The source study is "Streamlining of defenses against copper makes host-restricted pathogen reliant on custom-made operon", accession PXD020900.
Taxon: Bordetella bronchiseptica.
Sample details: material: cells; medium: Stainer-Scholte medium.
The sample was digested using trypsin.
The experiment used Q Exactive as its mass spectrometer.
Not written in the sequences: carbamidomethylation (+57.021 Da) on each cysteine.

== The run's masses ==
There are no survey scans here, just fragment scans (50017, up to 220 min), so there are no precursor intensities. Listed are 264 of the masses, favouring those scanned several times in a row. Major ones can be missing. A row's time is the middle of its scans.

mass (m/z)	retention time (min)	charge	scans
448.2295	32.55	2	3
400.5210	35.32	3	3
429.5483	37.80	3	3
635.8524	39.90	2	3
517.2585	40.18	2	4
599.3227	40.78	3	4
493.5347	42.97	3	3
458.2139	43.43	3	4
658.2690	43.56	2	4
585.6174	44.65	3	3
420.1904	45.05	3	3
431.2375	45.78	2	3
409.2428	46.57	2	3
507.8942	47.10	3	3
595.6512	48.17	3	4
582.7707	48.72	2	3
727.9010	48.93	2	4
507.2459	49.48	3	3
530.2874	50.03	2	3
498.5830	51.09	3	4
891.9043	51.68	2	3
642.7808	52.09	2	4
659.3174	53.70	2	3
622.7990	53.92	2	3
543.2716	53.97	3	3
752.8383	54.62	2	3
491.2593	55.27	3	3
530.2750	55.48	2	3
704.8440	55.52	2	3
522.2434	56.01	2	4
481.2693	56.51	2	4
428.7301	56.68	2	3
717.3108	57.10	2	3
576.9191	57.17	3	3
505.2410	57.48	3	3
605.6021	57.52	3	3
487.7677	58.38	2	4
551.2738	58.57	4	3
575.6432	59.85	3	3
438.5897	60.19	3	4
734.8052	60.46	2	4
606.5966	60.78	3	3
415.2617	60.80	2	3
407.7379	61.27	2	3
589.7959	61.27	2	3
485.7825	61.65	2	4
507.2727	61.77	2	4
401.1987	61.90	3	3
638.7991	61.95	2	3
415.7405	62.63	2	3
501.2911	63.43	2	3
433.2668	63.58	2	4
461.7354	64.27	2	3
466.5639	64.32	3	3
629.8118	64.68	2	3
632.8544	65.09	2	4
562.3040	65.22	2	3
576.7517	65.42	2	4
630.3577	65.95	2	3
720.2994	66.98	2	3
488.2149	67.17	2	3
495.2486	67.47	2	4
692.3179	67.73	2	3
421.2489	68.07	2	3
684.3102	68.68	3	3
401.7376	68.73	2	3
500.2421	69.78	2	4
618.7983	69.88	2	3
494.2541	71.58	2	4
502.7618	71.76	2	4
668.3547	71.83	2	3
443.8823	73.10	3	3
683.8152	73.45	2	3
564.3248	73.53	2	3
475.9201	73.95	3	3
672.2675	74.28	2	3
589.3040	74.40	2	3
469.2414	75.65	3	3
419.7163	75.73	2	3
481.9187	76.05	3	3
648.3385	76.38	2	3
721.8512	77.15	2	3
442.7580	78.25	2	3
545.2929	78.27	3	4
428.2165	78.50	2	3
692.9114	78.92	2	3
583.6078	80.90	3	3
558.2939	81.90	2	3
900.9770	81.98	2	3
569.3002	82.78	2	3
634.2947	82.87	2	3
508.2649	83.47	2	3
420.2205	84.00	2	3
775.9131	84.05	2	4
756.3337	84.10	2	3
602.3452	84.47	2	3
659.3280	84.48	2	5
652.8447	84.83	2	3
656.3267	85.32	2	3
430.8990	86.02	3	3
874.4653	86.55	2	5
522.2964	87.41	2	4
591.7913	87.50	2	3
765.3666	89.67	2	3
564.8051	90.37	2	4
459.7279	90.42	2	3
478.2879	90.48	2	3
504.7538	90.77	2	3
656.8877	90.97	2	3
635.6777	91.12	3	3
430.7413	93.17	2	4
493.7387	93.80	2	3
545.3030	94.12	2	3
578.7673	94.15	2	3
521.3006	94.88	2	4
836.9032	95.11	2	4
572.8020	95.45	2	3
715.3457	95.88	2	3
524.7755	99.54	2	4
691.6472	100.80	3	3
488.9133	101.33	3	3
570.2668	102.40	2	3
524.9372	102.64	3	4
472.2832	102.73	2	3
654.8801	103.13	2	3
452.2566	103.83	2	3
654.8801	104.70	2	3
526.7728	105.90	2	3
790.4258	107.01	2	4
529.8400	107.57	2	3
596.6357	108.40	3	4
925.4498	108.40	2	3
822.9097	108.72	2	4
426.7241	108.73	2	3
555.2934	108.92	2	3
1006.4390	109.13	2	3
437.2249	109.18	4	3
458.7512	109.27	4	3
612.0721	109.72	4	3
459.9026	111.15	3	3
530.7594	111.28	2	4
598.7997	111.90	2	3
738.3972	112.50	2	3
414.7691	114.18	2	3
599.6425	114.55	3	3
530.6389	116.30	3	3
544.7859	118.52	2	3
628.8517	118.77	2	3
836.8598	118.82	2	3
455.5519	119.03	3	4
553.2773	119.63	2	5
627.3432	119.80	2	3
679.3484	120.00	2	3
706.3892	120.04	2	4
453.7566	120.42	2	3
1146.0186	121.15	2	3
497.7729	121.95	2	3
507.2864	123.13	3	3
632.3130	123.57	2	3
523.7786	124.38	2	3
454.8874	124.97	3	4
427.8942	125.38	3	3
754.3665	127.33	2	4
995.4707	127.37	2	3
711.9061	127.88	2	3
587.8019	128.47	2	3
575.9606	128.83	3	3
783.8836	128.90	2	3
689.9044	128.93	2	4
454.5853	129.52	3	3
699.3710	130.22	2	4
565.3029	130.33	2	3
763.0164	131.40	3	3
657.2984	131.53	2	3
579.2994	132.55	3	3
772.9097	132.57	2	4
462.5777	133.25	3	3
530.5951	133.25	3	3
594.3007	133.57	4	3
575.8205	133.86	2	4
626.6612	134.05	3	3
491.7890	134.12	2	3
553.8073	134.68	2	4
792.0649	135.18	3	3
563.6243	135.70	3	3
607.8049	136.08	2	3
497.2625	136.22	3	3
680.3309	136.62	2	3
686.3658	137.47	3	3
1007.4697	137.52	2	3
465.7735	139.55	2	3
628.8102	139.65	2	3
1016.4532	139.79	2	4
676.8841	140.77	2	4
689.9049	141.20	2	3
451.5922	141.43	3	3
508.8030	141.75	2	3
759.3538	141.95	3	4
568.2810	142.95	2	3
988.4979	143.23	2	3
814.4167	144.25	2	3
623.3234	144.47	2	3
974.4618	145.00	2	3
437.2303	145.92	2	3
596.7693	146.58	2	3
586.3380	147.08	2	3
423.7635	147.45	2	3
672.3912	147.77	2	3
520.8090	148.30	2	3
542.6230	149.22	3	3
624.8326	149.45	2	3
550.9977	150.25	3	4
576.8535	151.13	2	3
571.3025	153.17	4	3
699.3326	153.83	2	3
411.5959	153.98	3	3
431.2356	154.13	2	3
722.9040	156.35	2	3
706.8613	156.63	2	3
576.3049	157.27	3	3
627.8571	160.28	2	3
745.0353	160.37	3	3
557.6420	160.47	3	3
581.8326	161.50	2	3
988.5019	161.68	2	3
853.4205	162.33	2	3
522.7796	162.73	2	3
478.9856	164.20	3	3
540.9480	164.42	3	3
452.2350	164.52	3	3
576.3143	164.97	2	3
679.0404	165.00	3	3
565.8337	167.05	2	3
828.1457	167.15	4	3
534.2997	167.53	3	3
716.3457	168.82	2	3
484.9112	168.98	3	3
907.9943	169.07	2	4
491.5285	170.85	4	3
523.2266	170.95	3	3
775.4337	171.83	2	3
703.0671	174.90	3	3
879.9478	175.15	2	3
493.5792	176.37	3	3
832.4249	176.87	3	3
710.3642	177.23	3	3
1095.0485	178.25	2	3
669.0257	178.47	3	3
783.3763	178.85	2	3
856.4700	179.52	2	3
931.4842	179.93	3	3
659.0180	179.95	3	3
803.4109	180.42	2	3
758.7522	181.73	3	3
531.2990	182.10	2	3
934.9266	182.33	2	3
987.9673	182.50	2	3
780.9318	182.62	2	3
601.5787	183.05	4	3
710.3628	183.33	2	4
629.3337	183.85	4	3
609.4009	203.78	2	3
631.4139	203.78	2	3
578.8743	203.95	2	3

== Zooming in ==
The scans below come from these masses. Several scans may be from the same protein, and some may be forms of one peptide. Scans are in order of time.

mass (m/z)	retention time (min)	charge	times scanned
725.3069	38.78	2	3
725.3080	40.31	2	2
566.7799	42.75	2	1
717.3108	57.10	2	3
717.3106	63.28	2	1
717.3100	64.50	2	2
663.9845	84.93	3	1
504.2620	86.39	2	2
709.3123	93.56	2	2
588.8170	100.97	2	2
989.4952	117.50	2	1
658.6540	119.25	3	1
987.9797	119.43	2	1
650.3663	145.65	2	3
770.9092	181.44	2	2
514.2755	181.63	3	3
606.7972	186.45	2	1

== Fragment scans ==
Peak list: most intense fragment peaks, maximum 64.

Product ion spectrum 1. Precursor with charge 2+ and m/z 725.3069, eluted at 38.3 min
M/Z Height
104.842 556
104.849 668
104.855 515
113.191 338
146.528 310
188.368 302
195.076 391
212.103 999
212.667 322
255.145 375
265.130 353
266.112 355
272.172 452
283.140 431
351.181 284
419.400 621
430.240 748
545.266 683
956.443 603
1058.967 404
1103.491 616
Explained peaks: 272.172 is y2 | 430.240 is y4 | 545.266 is y5 | 212.103 is b2 | 283.140 is b3 | 956.443 is y9-CH4SO | 195.076 is b2-NH3 | 265.130 is b3-H2O | 266.112 is b3-NH3 | 255.145 is a3
Sequence: NPAM[+15.9949]QEM[+15.9949]ADSAPR
Probability: 90%

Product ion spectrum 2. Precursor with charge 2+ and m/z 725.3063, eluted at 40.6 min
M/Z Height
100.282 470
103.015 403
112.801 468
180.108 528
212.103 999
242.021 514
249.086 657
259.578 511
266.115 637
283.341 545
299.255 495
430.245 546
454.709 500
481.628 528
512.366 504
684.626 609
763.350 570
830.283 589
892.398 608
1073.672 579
Explained peaks: 430.245 is y4 | 763.350 is y7 | 892.398 is y8 | 212.103 is b2 | 266.115 is b3-NH3
Sequence: NPAM[+15.9949]QEM[+15.9949]ADSAPR
Probability: 90%

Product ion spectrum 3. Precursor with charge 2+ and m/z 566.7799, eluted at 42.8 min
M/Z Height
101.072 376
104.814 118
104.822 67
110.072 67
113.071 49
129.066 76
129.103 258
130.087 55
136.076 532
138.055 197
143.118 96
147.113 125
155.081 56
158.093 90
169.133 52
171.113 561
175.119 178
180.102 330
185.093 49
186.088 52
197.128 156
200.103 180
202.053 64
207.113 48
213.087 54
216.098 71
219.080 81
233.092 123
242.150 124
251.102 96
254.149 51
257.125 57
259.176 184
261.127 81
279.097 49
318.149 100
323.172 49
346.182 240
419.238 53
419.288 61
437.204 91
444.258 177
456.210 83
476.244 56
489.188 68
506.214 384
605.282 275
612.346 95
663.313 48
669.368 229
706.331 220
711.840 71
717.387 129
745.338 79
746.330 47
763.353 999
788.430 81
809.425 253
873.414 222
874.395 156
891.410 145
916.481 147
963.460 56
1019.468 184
Explained peaks: 175.119 is y1 | 346.182 is y4 | 506.214 is y5 | 605.282 is y6 | 706.331 is y7 | 763.353 is y8 | 891.410 is y9 | 1019.468 is y11 | 171.113 is b2 | 242.150 is b3 | 158.093 is y1-NH3 | 489.188 is y5-NH3 | 745.338 is y8-H2O | 746.330 is y8-NH3 | 437.204 is y9-H2O++ | 143.118 is a2 | 129.066 is internal GA | 186.088 is internal QG | 200.103 is internal AQ | 257.125 is internal GAQ | 101.072 is imm(Q)
Sequence: LGAQGTVCGGGR
Probability: 99%
Further peaks fit a co-eluting peptide: IM[+15.9949]GM[+15.9949]GPAPATR [z=2] - 261.127 is b2 | 318.149 is b3 | 444.258 is y4 | 612.346 is y6 | 669.368 is y7

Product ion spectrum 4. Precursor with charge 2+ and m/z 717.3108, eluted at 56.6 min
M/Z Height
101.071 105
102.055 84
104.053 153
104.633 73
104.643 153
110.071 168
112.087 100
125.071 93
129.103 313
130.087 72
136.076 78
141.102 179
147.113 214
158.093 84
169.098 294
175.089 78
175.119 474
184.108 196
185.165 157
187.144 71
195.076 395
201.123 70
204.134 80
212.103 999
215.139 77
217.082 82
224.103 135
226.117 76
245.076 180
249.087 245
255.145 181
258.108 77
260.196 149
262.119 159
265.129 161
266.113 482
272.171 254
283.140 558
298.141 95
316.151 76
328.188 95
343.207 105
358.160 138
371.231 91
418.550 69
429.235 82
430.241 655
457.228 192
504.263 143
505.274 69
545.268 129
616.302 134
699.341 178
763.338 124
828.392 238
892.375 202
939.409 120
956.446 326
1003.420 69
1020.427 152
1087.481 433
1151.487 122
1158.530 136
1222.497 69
Against scan 2, this peptide measures about 15.99 Da lighter. Shared peaks include scan 2's b2, y4 and y7.
Explained peaks: 175.119 is y1 | 272.171 is y2 | 343.207 is y3 | 430.241 is y4 | 545.268 is y5 | 616.302 is y6 | 763.338 is y7 | 892.375 is y8 | 1020.427 is y9 | 1151.487 is y10 | 1222.497 is y11 | 212.103 is b2 | 283.140 is b3 | 158.093 is y1-NH3 | 699.341 is y7-CH4SO | 956.446 is y9-CH4SO | 1003.420 is y9-NH3 | 1087.481 is y10-CH4SO | 195.076 is b2-NH3 | 265.129 is b3-H2O | 266.113 is b3-NH3 | 184.108 is a2 | 255.145 is a3 | 141.102 is internal PA-CO | 169.098 is internal PA | 258.108 is internal QE | 101.071 is imm(Q) | 102.055 is imm(E) | 104.053 is imm(M) | 112.087 is imm(R-NH3)
Sequence: NPAMQEM[+15.9949]ADSAPR
Probability: 99%

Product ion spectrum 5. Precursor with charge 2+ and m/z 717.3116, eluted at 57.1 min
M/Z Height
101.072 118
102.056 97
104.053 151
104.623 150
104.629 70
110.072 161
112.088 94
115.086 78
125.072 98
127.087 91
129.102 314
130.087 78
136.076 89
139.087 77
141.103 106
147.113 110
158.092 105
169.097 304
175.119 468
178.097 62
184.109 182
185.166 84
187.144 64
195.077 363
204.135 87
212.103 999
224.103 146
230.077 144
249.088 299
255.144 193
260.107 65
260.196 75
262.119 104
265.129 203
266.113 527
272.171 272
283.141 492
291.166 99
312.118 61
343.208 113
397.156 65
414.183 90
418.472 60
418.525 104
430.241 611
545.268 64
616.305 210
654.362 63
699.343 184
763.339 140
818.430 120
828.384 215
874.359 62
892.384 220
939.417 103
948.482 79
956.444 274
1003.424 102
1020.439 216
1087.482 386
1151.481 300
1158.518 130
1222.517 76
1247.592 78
Same precursor as scan 4. Shared peaks include that scan's y4, y5, y6, y7, y8, y9, y10 and y11.
Explained peaks: 175.119 is y1 | 272.171 is y2 | 343.208 is y3 | 430.241 is y4 | 545.268 is y5 | 616.305 is y6 | 763.339 is y7 | 892.384 is y8 | 1020.439 is y9 | 1151.481 is y10 | 1222.517 is y11 | 212.103 is b2 | 283.141 is b3 | 414.183 is b4 | 158.092 is y1-NH3 | 699.343 is y7-CH4SO | 828.384 is y8-CH4SO | 956.444 is y9-CH4SO | 1003.424 is y9-NH3 | 1087.482 is y10-CH4SO | 1158.518 is y11-CH4SO | 195.077 is b2-NH3 | 265.129 is b3-H2O | 266.113 is b3-NH3 | 397.156 is b4-NH3 | 184.109 is a2 | 255.144 is a3 | 141.103 is internal PA-CO | 169.097 is internal PA | 260.107 is internal MQ | 101.072 is imm(Q) | 102.056 is imm(E) | 104.053 is imm(M) | 112.088 is imm(R-NH3)
Sequence: NPAMQEM[+15.9949]ADSAPR
Probability: 99%

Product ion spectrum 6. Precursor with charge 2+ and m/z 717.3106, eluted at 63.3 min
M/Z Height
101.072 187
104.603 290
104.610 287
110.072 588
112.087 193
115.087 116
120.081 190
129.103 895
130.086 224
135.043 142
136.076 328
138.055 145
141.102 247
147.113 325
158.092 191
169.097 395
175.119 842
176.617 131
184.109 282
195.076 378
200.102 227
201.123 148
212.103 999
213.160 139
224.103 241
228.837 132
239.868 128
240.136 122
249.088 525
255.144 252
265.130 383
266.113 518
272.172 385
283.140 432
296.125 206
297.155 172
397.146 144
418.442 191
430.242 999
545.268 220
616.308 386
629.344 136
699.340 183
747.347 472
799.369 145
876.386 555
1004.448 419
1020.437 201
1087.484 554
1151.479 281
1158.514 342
The same precursor as scan 4, but 7 min later. A modification may sit on another residue here, which would move the fragments between the two sites. Recurring here: scan 4's b2, b3, y1, y2, y4, y5, y6 and y10.
Explained peaks: 175.119 is y1 | 272.172 is y2 | 430.242 is y4 | 545.268 is y5 | 616.308 is y6 | 747.347 is y7 | 876.386 is y8 | 1004.448 is y9 | 1151.479 is y10 | 212.103 is b2 | 283.140 is b3 | 158.092 is y1-NH3 | 1087.484 is y10-CH4SO | 195.076 is b2-NH3 | 265.130 is b3-H2O | 266.113 is b3-NH3 | 184.109 is a2 | 255.144 is a3 | 141.102 is internal PA-CO | 169.097 is internal PA | 101.072 is imm(Q) | 112.087 is imm(R-NH3)
Sequence: NPAM[+15.9949]QEMADSAPR
Probability: 99%

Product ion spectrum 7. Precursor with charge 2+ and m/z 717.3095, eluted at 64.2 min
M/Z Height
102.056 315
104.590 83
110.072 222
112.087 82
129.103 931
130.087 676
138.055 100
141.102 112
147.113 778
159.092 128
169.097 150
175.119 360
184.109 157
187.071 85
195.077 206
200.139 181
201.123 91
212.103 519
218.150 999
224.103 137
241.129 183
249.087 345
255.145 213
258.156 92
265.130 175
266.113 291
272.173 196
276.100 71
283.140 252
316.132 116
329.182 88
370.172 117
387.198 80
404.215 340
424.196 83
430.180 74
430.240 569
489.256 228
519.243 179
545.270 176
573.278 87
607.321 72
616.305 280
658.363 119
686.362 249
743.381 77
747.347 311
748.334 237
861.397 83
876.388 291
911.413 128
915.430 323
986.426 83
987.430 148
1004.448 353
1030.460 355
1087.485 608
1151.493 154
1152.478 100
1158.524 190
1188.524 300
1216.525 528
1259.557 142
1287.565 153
The same precursor as scan 6. Shared peaks include that scan's y2, y4, y5, y6, y7, y8, y9 and y10.
Explained peaks: 175.119 is y1 | 272.173 is y2 | 430.240 is y4 | 545.270 is y5 | 616.305 is y6 | 747.347 is y7 | 876.388 is y8 | 1004.448 is y9 | 1151.493 is y10 | 212.103 is b2 | 283.140 is b3 | 430.180 is b4 | 987.430 is y9-NH3 | 1158.524 is y11-CH4SO | 195.077 is b2-NH3 | 265.130 is b3-H2O | 266.113 is b3-NH3 | 184.109 is a2 | 255.145 is a3 | 316.132 is internal PAM[+15.9949] | 102.056 is imm(E) | 112.087 is imm(R-NH3)
Sequence: NPAM[+15.9949]QEMADSAPR
Probability: 99%
Further peaks fit a co-eluting peptide: TREWLGGDDGEAK [z=2] - 147.113 is y1 | 218.150 is y2 | 258.156 is b2 | 387.198 is b3 | 404.215 is y4 | 519.243 is y5 | 573.278 is b4 | 686.362 is b5 | 743.381 is b6 | 861.397 is y9 | 915.430 is b8 | 1030.460 is b9 | 1087.485 is b10 | 1216.525 is b11 | 1287.565 is b12

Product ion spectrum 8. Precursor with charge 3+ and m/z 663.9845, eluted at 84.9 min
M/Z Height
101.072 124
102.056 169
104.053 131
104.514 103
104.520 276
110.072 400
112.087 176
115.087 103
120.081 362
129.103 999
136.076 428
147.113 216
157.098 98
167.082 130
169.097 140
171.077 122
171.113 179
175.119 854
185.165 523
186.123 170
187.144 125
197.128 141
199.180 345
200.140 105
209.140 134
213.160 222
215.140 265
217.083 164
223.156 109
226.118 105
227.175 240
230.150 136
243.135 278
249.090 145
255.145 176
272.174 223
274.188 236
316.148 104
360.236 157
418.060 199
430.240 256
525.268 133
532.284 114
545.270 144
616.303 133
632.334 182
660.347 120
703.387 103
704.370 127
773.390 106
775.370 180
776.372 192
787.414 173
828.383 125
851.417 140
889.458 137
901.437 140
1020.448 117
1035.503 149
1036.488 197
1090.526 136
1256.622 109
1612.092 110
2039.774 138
Against scan 1, this peptide measures about 540.33 Da heavier. Recurring here: scan 1's y2, y4 and y5.
Explained peaks: 175.119 is y1 | 272.174 is y2 | 430.240 is y4 | 545.270 is y5 | 616.303 is y6 | 1020.448 is y9 | 213.160 is b2 | 255.145 is y2-NH3 | 828.383 is y8-CH4SO | 185.165 is a2 | 101.072 is imm(Q) | 102.056 is imm(E) | 104.053 is imm(M) | 112.087 is imm(R-NH3)
Sequence: VLDTKNPAMQEM[+15.9949]ADSAPR
Probability: 85%
Other contenders: something unlisted - 15%

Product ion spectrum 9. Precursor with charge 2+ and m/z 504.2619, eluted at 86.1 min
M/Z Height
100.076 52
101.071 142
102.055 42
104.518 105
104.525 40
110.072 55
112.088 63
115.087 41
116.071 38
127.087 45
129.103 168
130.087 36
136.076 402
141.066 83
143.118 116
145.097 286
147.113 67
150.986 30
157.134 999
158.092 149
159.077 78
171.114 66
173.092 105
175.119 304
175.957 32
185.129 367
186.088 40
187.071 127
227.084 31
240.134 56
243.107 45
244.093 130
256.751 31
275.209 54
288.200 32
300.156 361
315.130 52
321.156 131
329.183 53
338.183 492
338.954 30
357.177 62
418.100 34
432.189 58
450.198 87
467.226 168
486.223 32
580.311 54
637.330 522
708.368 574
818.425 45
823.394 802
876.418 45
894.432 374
Explained peaks: 175.119 is y1 | 338.183 is y2 | 467.226 is y3 | 580.311 is y4 | 637.330 is y5 | 708.368 is y6 | 823.394 is y7 | 894.432 is y8 | 185.129 is b2 | 300.156 is b3 | 158.092 is y1-NH3 | 321.156 is y2-NH3 | 450.198 is y3-NH3 | 876.418 is y8-H2O | 157.134 is a2 | 143.118 is internal GI-CO | 159.077 is internal AD-CO | 171.114 is internal GI | 187.071 is internal AD | 244.093 is internal DAG | 315.130 is internal ADAG | 357.177 is internal DAGI | 102.055 is imm(E) | 112.088 is imm(R-NH3) | 136.076 is imm(Y)
Sequence: LADAGIEYR
Probability: 99%

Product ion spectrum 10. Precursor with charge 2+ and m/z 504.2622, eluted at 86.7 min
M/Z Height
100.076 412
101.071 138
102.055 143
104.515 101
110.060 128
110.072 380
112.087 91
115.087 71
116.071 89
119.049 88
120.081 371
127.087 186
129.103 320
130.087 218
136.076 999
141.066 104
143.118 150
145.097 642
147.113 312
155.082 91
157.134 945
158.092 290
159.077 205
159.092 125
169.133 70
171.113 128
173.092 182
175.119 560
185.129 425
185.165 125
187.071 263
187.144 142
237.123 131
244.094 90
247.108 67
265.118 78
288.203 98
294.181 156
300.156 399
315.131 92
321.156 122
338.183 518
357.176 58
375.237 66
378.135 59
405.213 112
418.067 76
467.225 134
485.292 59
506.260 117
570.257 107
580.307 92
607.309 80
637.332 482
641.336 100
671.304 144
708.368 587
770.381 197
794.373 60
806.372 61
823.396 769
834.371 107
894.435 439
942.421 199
The same precursor as scan 9. Shared peaks include scan 9's y1, y2, y3, y4, y5, y6, y7 and y8.
Explained peaks: 175.119 is y1 | 338.183 is y2 | 467.225 is y3 | 580.307 is y4 | 637.332 is y5 | 708.368 is y6 | 823.396 is y7 | 894.435 is y8 | 185.129 is b2 | 300.156 is b3 | 158.092 is y1-NH3 | 321.156 is y2-NH3 | 806.372 is y7-NH3 | 157.134 is a2 | 143.118 is internal GI-CO | 159.077 is internal AD-CO | 171.113 is internal GI | 187.071 is internal AD | 244.094 is internal DAG | 315.131 is internal ADAG | 357.176 is internal DAGI | 102.055 is imm(E) | 112.087 is imm(R-NH3) | 136.076 is imm(Y)
Sequence: LADAGIEYR
Probability: 99%

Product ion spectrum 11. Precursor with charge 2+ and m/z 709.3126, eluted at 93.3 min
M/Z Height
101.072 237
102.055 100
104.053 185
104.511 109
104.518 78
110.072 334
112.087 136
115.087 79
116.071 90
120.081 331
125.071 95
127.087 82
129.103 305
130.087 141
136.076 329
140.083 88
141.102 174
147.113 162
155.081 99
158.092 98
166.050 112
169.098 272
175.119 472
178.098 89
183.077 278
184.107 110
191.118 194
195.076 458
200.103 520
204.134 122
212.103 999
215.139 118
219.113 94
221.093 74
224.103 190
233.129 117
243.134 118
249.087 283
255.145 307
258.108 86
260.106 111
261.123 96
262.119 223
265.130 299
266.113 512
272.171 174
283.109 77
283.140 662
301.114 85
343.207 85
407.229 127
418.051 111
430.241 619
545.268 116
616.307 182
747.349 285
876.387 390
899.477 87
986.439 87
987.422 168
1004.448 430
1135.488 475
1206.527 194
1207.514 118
Against scan 7, this peptide measures about 15.99 Da lighter. Shared peaks include that scan's y1, y2, y4, y5, y6, y7, y8 and y9. Moved by the same mass: scan 7's y10 to 1135.488.
Explained peaks: 175.119 is y1 | 272.171 is y2 | 343.207 is y3 | 430.241 is y4 | 545.268 is y5 | 616.307 is y6 | 747.349 is y7 | 876.387 is y8 | 1004.448 is y9 | 1135.488 is y10 | 1206.527 is y11 | 212.103 is b2 | 283.140 is b3 | 158.092 is y1-NH3 | 986.439 is y9-H2O | 987.422 is y9-NH3 | 195.076 is b2-NH3 | 265.130 is b3-H2O | 266.113 is b3-NH3 | 184.107 is a2 | 255.145 is a3 | 141.102 is internal PA-CO | 169.098 is internal PA | 258.108 is internal QE | 260.106 is internal MQ | 101.072 is imm(Q) | 102.055 is imm(E) | 104.053 is imm(M) | 112.087 is imm(R-NH3)
Sequence: NPAMQEMADSAPR
Probability: 99%

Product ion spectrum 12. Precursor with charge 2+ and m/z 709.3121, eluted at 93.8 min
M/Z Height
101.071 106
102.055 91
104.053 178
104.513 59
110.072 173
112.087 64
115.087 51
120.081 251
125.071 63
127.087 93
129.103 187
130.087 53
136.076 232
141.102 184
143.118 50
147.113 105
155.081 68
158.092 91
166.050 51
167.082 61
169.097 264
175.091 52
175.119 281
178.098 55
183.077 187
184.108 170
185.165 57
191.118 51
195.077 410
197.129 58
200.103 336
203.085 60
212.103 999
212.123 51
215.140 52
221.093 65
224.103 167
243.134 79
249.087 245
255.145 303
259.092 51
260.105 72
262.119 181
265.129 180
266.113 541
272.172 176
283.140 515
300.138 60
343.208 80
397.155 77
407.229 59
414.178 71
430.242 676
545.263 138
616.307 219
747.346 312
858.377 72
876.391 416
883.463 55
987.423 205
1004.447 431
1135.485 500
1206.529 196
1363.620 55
Same precursor as scan 11. Shared peaks include scan 11's y4, y5, y6, y7, y8, y9, y10 and y11.
Explained peaks: 175.119 is y1 | 272.172 is y2 | 343.208 is y3 | 430.242 is y4 | 545.263 is y5 | 616.307 is y6 | 747.346 is y7 | 876.391 is y8 | 1004.447 is y9 | 1135.485 is y10 | 1206.529 is y11 | 212.103 is b2 | 283.140 is b3 | 414.178 is b4 | 158.092 is y1-NH3 | 858.377 is y8-H2O | 987.423 is y9-NH3 | 195.077 is b2-NH3 | 265.129 is b3-H2O | 266.113 is b3-NH3 | 397.155 is b4-NH3 | 184.108 is a2 | 255.145 is a3 | 141.102 is internal PA-CO | 169.097 is internal PA | 175.091 is internal AM-CO | 203.085 is internal AM | 260.105 is internal MQ | 300.138 is internal PAM | 101.071 is imm(Q) | 102.055 is imm(E) | 104.053 is imm(M) | 112.087 is imm(R-NH3)
Sequence: NPAMQEMADSAPR
Probability: 99%

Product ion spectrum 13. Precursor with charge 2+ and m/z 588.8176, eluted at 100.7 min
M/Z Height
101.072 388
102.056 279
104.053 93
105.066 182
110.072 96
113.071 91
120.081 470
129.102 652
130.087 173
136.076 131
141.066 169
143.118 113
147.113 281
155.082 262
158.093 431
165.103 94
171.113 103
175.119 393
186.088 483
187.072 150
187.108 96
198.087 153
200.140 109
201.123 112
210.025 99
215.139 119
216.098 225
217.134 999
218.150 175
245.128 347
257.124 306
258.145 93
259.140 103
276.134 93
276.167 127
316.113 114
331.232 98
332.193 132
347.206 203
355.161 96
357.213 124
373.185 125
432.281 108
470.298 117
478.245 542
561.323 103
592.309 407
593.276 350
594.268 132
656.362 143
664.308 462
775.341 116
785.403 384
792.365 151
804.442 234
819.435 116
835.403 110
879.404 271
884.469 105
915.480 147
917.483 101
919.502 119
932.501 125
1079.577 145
Explained peaks: nothing assigned
Sequence: unknown
A peptide near this m/z would explain some peaks: KEVLGEEVSQADMATR [z=3] - 175.119 is y1 | 258.145 is b2 | 276.167 is y2 | 347.206 is y3 | 357.213 is b3 | 470.298 is b4 | 478.245 is y4 | 656.362 is b6 | 664.308 is y6 | 785.403 is b7 | 792.365 is y7 | 879.404 is y8 | 884.469 is b8

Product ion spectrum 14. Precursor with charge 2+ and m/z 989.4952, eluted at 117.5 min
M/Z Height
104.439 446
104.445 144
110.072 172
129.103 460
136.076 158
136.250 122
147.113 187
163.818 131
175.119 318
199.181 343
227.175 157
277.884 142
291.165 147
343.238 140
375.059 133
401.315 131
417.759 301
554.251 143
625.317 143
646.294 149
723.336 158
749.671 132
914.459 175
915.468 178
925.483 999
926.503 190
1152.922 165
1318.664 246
Explained peaks: nothing assigned
Sequence: no peptide assigned

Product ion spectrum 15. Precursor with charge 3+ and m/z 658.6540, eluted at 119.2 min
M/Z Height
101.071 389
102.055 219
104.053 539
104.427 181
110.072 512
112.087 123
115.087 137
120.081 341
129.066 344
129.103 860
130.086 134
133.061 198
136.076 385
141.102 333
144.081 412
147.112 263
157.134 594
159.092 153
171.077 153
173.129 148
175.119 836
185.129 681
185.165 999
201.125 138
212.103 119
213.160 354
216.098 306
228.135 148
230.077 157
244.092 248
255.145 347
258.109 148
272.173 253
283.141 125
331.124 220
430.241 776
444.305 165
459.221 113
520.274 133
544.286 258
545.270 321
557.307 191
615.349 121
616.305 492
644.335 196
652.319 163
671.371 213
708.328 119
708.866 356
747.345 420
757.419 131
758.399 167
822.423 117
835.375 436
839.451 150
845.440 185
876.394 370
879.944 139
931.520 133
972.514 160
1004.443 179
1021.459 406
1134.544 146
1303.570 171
Compared with scan 8, this peptide measures about 15.99 Da lighter. Recurring here: scan 8's b2, y1, y2, y4, y5 and y6. Moved by the same mass: that scan's y9 to 1004.443.
Explained peaks: 175.119 is y1 | 272.173 is y2 | 430.241 is y4 | 545.270 is y5 | 616.305 is y6 | 747.345 is y7 | 876.394 is y8 | 1004.443 is y9 | 1303.570 is y12 | 213.160 is b2 | 671.371 is b6 | 839.451 is b8 | 255.145 is y2-NH3 | 822.423 is b8-NH3 | 185.165 is a2 | 283.141 is internal NPA | 459.221 is internal DTKN | 101.071 is imm(Q) | 102.055 is imm(E) | 104.053 is imm(M) | 112.087 is imm(R-NH3)
Sequence: VLDTKNPAMQEMADSAPR
Probability: 99%

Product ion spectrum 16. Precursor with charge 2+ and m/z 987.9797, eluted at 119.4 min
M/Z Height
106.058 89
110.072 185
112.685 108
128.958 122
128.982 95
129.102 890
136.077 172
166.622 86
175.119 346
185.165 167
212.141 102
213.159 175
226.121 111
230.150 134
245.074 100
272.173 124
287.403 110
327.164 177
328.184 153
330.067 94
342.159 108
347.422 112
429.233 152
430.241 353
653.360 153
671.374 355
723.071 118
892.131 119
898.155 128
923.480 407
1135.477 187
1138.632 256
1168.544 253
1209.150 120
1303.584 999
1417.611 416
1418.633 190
Explained peaks: 175.119 is y1 | 272.173 is y2 | 430.241 is y4 | 1135.477 is y10 | 1303.584 is y12 | 1417.611 is y13 | 213.159 is b2 | 328.184 is b3 | 429.233 is b4 | 671.374 is b6 | 653.360 is b6-H2O | 185.165 is a2 | 212.141 is internal TK-H2O | 230.150 is internal TK
Sequence: VLDTKNPAMQEMADSAPR as its M+1 isotope
Probability: 99%

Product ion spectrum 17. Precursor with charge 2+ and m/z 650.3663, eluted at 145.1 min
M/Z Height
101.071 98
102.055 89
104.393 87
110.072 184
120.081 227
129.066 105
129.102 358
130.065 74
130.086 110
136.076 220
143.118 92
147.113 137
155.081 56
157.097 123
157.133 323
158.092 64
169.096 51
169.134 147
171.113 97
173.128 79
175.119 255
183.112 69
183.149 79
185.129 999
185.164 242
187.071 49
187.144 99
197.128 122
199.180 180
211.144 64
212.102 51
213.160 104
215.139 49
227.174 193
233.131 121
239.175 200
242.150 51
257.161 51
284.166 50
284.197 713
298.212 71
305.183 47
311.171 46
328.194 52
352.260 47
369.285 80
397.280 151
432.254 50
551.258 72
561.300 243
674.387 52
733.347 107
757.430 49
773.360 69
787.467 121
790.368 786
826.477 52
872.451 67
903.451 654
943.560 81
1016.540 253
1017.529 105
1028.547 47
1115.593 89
Explained peaks: 175.119 is y1 | 432.254 is y4 | 561.300 is y5 | 733.347 is y7 | 790.368 is y8 | 903.451 is y9 | 1016.540 is y10 | 185.129 is b2 | 284.197 is b3 | 397.280 is b4 | 158.092 is y1-NH3 | 157.133 is a2 | 369.285 is a4 | 143.118 is internal AV-CO | 171.113 is internal AV | 185.164 is internal VI-CO | 199.180 is internal IL-CO | 213.160 is internal VI | 227.174 is internal IL | 102.055 is imm(E)
Sequence: IAVILGGDEVASR
Probability: 99%

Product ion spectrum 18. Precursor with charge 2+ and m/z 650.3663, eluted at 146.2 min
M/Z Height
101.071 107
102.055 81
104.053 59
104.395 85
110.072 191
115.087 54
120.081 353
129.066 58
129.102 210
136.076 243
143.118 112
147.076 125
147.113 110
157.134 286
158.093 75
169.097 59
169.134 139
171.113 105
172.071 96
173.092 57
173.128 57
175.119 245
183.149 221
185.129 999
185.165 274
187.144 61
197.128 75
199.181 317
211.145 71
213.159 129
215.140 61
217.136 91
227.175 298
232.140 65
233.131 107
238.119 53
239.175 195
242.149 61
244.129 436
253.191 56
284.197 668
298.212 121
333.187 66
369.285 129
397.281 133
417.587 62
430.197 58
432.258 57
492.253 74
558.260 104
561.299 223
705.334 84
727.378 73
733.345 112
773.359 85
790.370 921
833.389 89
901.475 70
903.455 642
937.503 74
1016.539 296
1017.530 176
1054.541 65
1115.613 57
Same precursor as scan 17. Shared peaks include scan 17's b4, y1, y4, y5, y7, y8, y9 and y10.
Explained peaks: 175.119 is y1 | 333.187 is y3 | 432.258 is y4 | 561.299 is y5 | 733.345 is y7 | 790.370 is y8 | 903.455 is y9 | 1016.539 is y10 | 1115.613 is y11 | 185.129 is b2 | 284.197 is b3 | 397.281 is b4 | 158.093 is y1-NH3 | 157.134 is a2 | 369.285 is a4 | 143.118 is internal AV-CO | 171.113 is internal AV | 185.165 is internal VI-CO | 199.181 is internal IL-CO | 213.159 is internal VI | 227.175 is internal IL | 102.055 is imm(E)
Sequence: IAVILGGDEVASR
Probability: 99%

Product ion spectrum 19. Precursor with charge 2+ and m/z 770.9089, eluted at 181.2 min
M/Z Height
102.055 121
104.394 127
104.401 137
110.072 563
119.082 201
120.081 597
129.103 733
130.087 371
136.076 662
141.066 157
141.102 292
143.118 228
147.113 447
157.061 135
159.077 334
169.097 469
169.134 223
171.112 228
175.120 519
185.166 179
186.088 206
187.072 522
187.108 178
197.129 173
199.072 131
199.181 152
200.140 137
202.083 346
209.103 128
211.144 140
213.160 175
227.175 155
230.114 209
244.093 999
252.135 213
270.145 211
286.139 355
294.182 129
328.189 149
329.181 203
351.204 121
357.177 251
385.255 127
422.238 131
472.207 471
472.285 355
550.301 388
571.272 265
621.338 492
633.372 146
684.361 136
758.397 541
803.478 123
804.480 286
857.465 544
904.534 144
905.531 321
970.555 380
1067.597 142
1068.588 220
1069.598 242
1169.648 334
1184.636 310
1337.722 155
Explained peaks: 147.113 is y1 | 294.182 is y2 | 351.204 is y3 | 422.238 is y4 | 550.301 is y6 | 621.338 is y7 | 758.397 is y8 | 857.465 is y9 | 970.555 is y10 | 1184.636 is y12 | 187.072 is b2 | 244.093 is b3 | 357.177 is b4 | 472.207 is b5 | 571.272 is b6 | 684.361 is b7 | 129.103 is y1-H2O | 130.087 is y1-NH3 | 1337.722 is y14-NH3 | 159.077 is a2 | 329.181 is a4 | 143.118 is internal GL-CO | 171.112 is internal GL | 185.166 is internal VI-CO | 209.103 is internal HA | 213.160 is internal VI | 286.139 is internal GLD | 328.189 is internal LDV | 110.072 is imm(H) | 120.081 is imm(F)
Sequence: DAGLDVIVHAGAAGFK
Probability: 99%

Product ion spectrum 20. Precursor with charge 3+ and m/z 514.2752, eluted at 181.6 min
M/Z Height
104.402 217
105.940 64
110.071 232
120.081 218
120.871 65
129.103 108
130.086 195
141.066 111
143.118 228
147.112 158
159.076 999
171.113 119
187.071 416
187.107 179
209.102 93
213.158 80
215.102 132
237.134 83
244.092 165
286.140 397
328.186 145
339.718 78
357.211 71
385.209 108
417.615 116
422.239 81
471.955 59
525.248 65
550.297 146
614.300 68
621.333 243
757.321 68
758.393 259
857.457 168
Same neutral mass as scan 19, at another charge and at about the same time. Shared peaks include that scan's b2, b3, y1, y4, y6, y7, y8 and y9.
Explained peaks: 147.112 is y1 | 422.239 is y4 | 550.297 is y6 | 621.333 is y7 | 758.393 is y8 | 857.457 is y9 | 187.071 is b2 | 244.092 is b3 | 129.103 is y1-H2O | 130.086 is y1-NH3 | 159.076 is a2 | 143.118 is internal GL-CO | 171.113 is internal GL | 187.107 is internal DV-CO | 209.102 is internal HA | 213.158 is internal VI | 215.102 is internal DV | 237.134 is internal VH | 286.140 is internal GLD | 328.186 is internal LDV | 385.209 is internal GLDV | 110.071 is imm(H) | 120.081 is imm(F)
Sequence: DAGLDVIVHAGAAGFK
Probability: 99%

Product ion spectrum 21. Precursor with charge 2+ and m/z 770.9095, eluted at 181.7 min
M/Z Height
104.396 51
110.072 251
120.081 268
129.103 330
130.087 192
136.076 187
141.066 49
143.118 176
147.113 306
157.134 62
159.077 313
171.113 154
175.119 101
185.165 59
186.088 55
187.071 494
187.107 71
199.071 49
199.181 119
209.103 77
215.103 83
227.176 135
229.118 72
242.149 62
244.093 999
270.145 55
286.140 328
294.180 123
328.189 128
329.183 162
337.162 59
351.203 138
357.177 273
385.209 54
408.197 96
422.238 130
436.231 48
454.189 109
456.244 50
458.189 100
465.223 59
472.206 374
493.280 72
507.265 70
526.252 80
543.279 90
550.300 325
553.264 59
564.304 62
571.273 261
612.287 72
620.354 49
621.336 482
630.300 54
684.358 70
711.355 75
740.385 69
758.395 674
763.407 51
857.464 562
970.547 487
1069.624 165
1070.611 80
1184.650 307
The same neutral mass as scan 20, at another charge and at about the same time. Recurring here: scan 20's b2, b3, y1, y4, y6, y7, y8 and y9.
Explained peaks: 147.113 is y1 | 294.180 is y2 | 351.203 is y3 | 422.238 is y4 | 493.280 is y5 | 550.300 is y6 | 621.336 is y7 | 758.395 is y8 | 857.464 is y9 | 970.547 is y10 | 1069.624 is y11 | 1184.650 is y12 | 187.071 is b2 | 244.093 is b3 | 357.177 is b4 | 472.206 is b5 | 571.273 is b6 | 684.358 is b7 | 129.103 is y1-H2O | 130.087 is y1-NH3 | 454.189 is b5-H2O | 553.264 is b6-H2O | 159.077 is a2 | 329.183 is a4 | 543.279 is a6 | 143.118 is internal GL-CO | 171.113 is internal GL | 187.107 is internal DV-CO | 209.103 is internal HA | 215.103 is internal DV | 229.118 is internal LD | 242.149 is internal AGL | 286.140 is internal GLD | 328.189 is internal LDV | 337.162 is internal HAGA | 385.209 is internal GLDV | 110.072 is imm(H) | 120.081 is imm(F)
Sequence: DAGLDVIVHAGAAGFK
Probability: 99%

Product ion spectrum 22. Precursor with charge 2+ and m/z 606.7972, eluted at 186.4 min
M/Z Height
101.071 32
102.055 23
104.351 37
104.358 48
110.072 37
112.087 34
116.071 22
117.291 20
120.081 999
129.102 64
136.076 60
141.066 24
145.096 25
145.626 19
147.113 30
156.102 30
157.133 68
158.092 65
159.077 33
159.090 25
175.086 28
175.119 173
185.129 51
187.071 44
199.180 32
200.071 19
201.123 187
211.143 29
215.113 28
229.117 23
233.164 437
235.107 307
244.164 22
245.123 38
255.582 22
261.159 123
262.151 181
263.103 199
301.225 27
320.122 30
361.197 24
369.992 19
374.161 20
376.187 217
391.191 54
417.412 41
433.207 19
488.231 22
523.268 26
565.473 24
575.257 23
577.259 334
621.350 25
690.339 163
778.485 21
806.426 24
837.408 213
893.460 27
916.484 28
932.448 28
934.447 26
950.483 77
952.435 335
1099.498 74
Explained peaks: 175.119 is y1 | 262.151 is y2 | 391.191 is y3 | 577.259 is y5 | 690.339 is y6 | 837.408 is y7 | 952.435 is y8 | 1099.498 is y9 | 261.159 is b2 | 376.187 is b3 | 158.092 is y1-NH3 | 245.123 is y2-NH3 | 374.161 is y3-NH3 | 233.164 is a2 | 159.077 is internal GE-CO | 187.071 is internal GE | 235.107 is internal FD-CO | 263.103 is internal FD | 433.207 is internal DFLG | 102.055 is imm(E) | 112.087 is imm(R-NH3) | 120.081 is imm(F)
Sequence: LFDFLGEESR
Probability: 99%

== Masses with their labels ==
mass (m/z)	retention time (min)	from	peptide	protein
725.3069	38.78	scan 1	NPAM[+15.9949]QEM[+15.9949]ADSAPR	hisS
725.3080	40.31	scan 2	NPAM[+15.9949]QEM[+15.9949]ADSAPR	hisS
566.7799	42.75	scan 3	LGAQGTVCGGGR	hisS
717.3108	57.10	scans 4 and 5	NPAMQEM[+15.9949]ADSAPR	hisS
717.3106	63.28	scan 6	NPAM[+15.9949]QEMADSAPR	hisS
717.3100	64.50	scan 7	NPAM[+15.9949]QEMADSAPR	hisS
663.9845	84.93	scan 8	VLDTKNPAMQEM[+15.9949]ADSAPR	hisS
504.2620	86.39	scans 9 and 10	LADAGIEYR	hisS
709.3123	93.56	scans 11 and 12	NPAMQEMADSAPR	hisS
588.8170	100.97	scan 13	unlabelled	-
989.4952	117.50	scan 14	unlabelled	-
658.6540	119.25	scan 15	VLDTKNPAMQEMADSAPR	hisS
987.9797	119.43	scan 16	VLDTKNPAMQEMADSAPR as its M+1 isotope	hisS
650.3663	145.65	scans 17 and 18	IAVILGGDEVASR	hisS
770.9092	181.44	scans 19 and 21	DAGLDVIVHAGAAGFK	hisS
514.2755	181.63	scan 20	DAGLDVIVHAGAAGFK	hisS
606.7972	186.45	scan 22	LFDFLGEESR	hisS

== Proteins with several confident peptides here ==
- Scans 1, 2, 3, 4, 5, 6, 7, 8, 9, 10, 11, 12, 15, 16, 17, 18, 19, 20, 21 and 22: 7 peptides of Histidine--tRNA ligase (hisS, Q7WHN1). These scans cover residues 210-237, 247-255, 279-290, 355-370 and 383-395 of its 428 residues.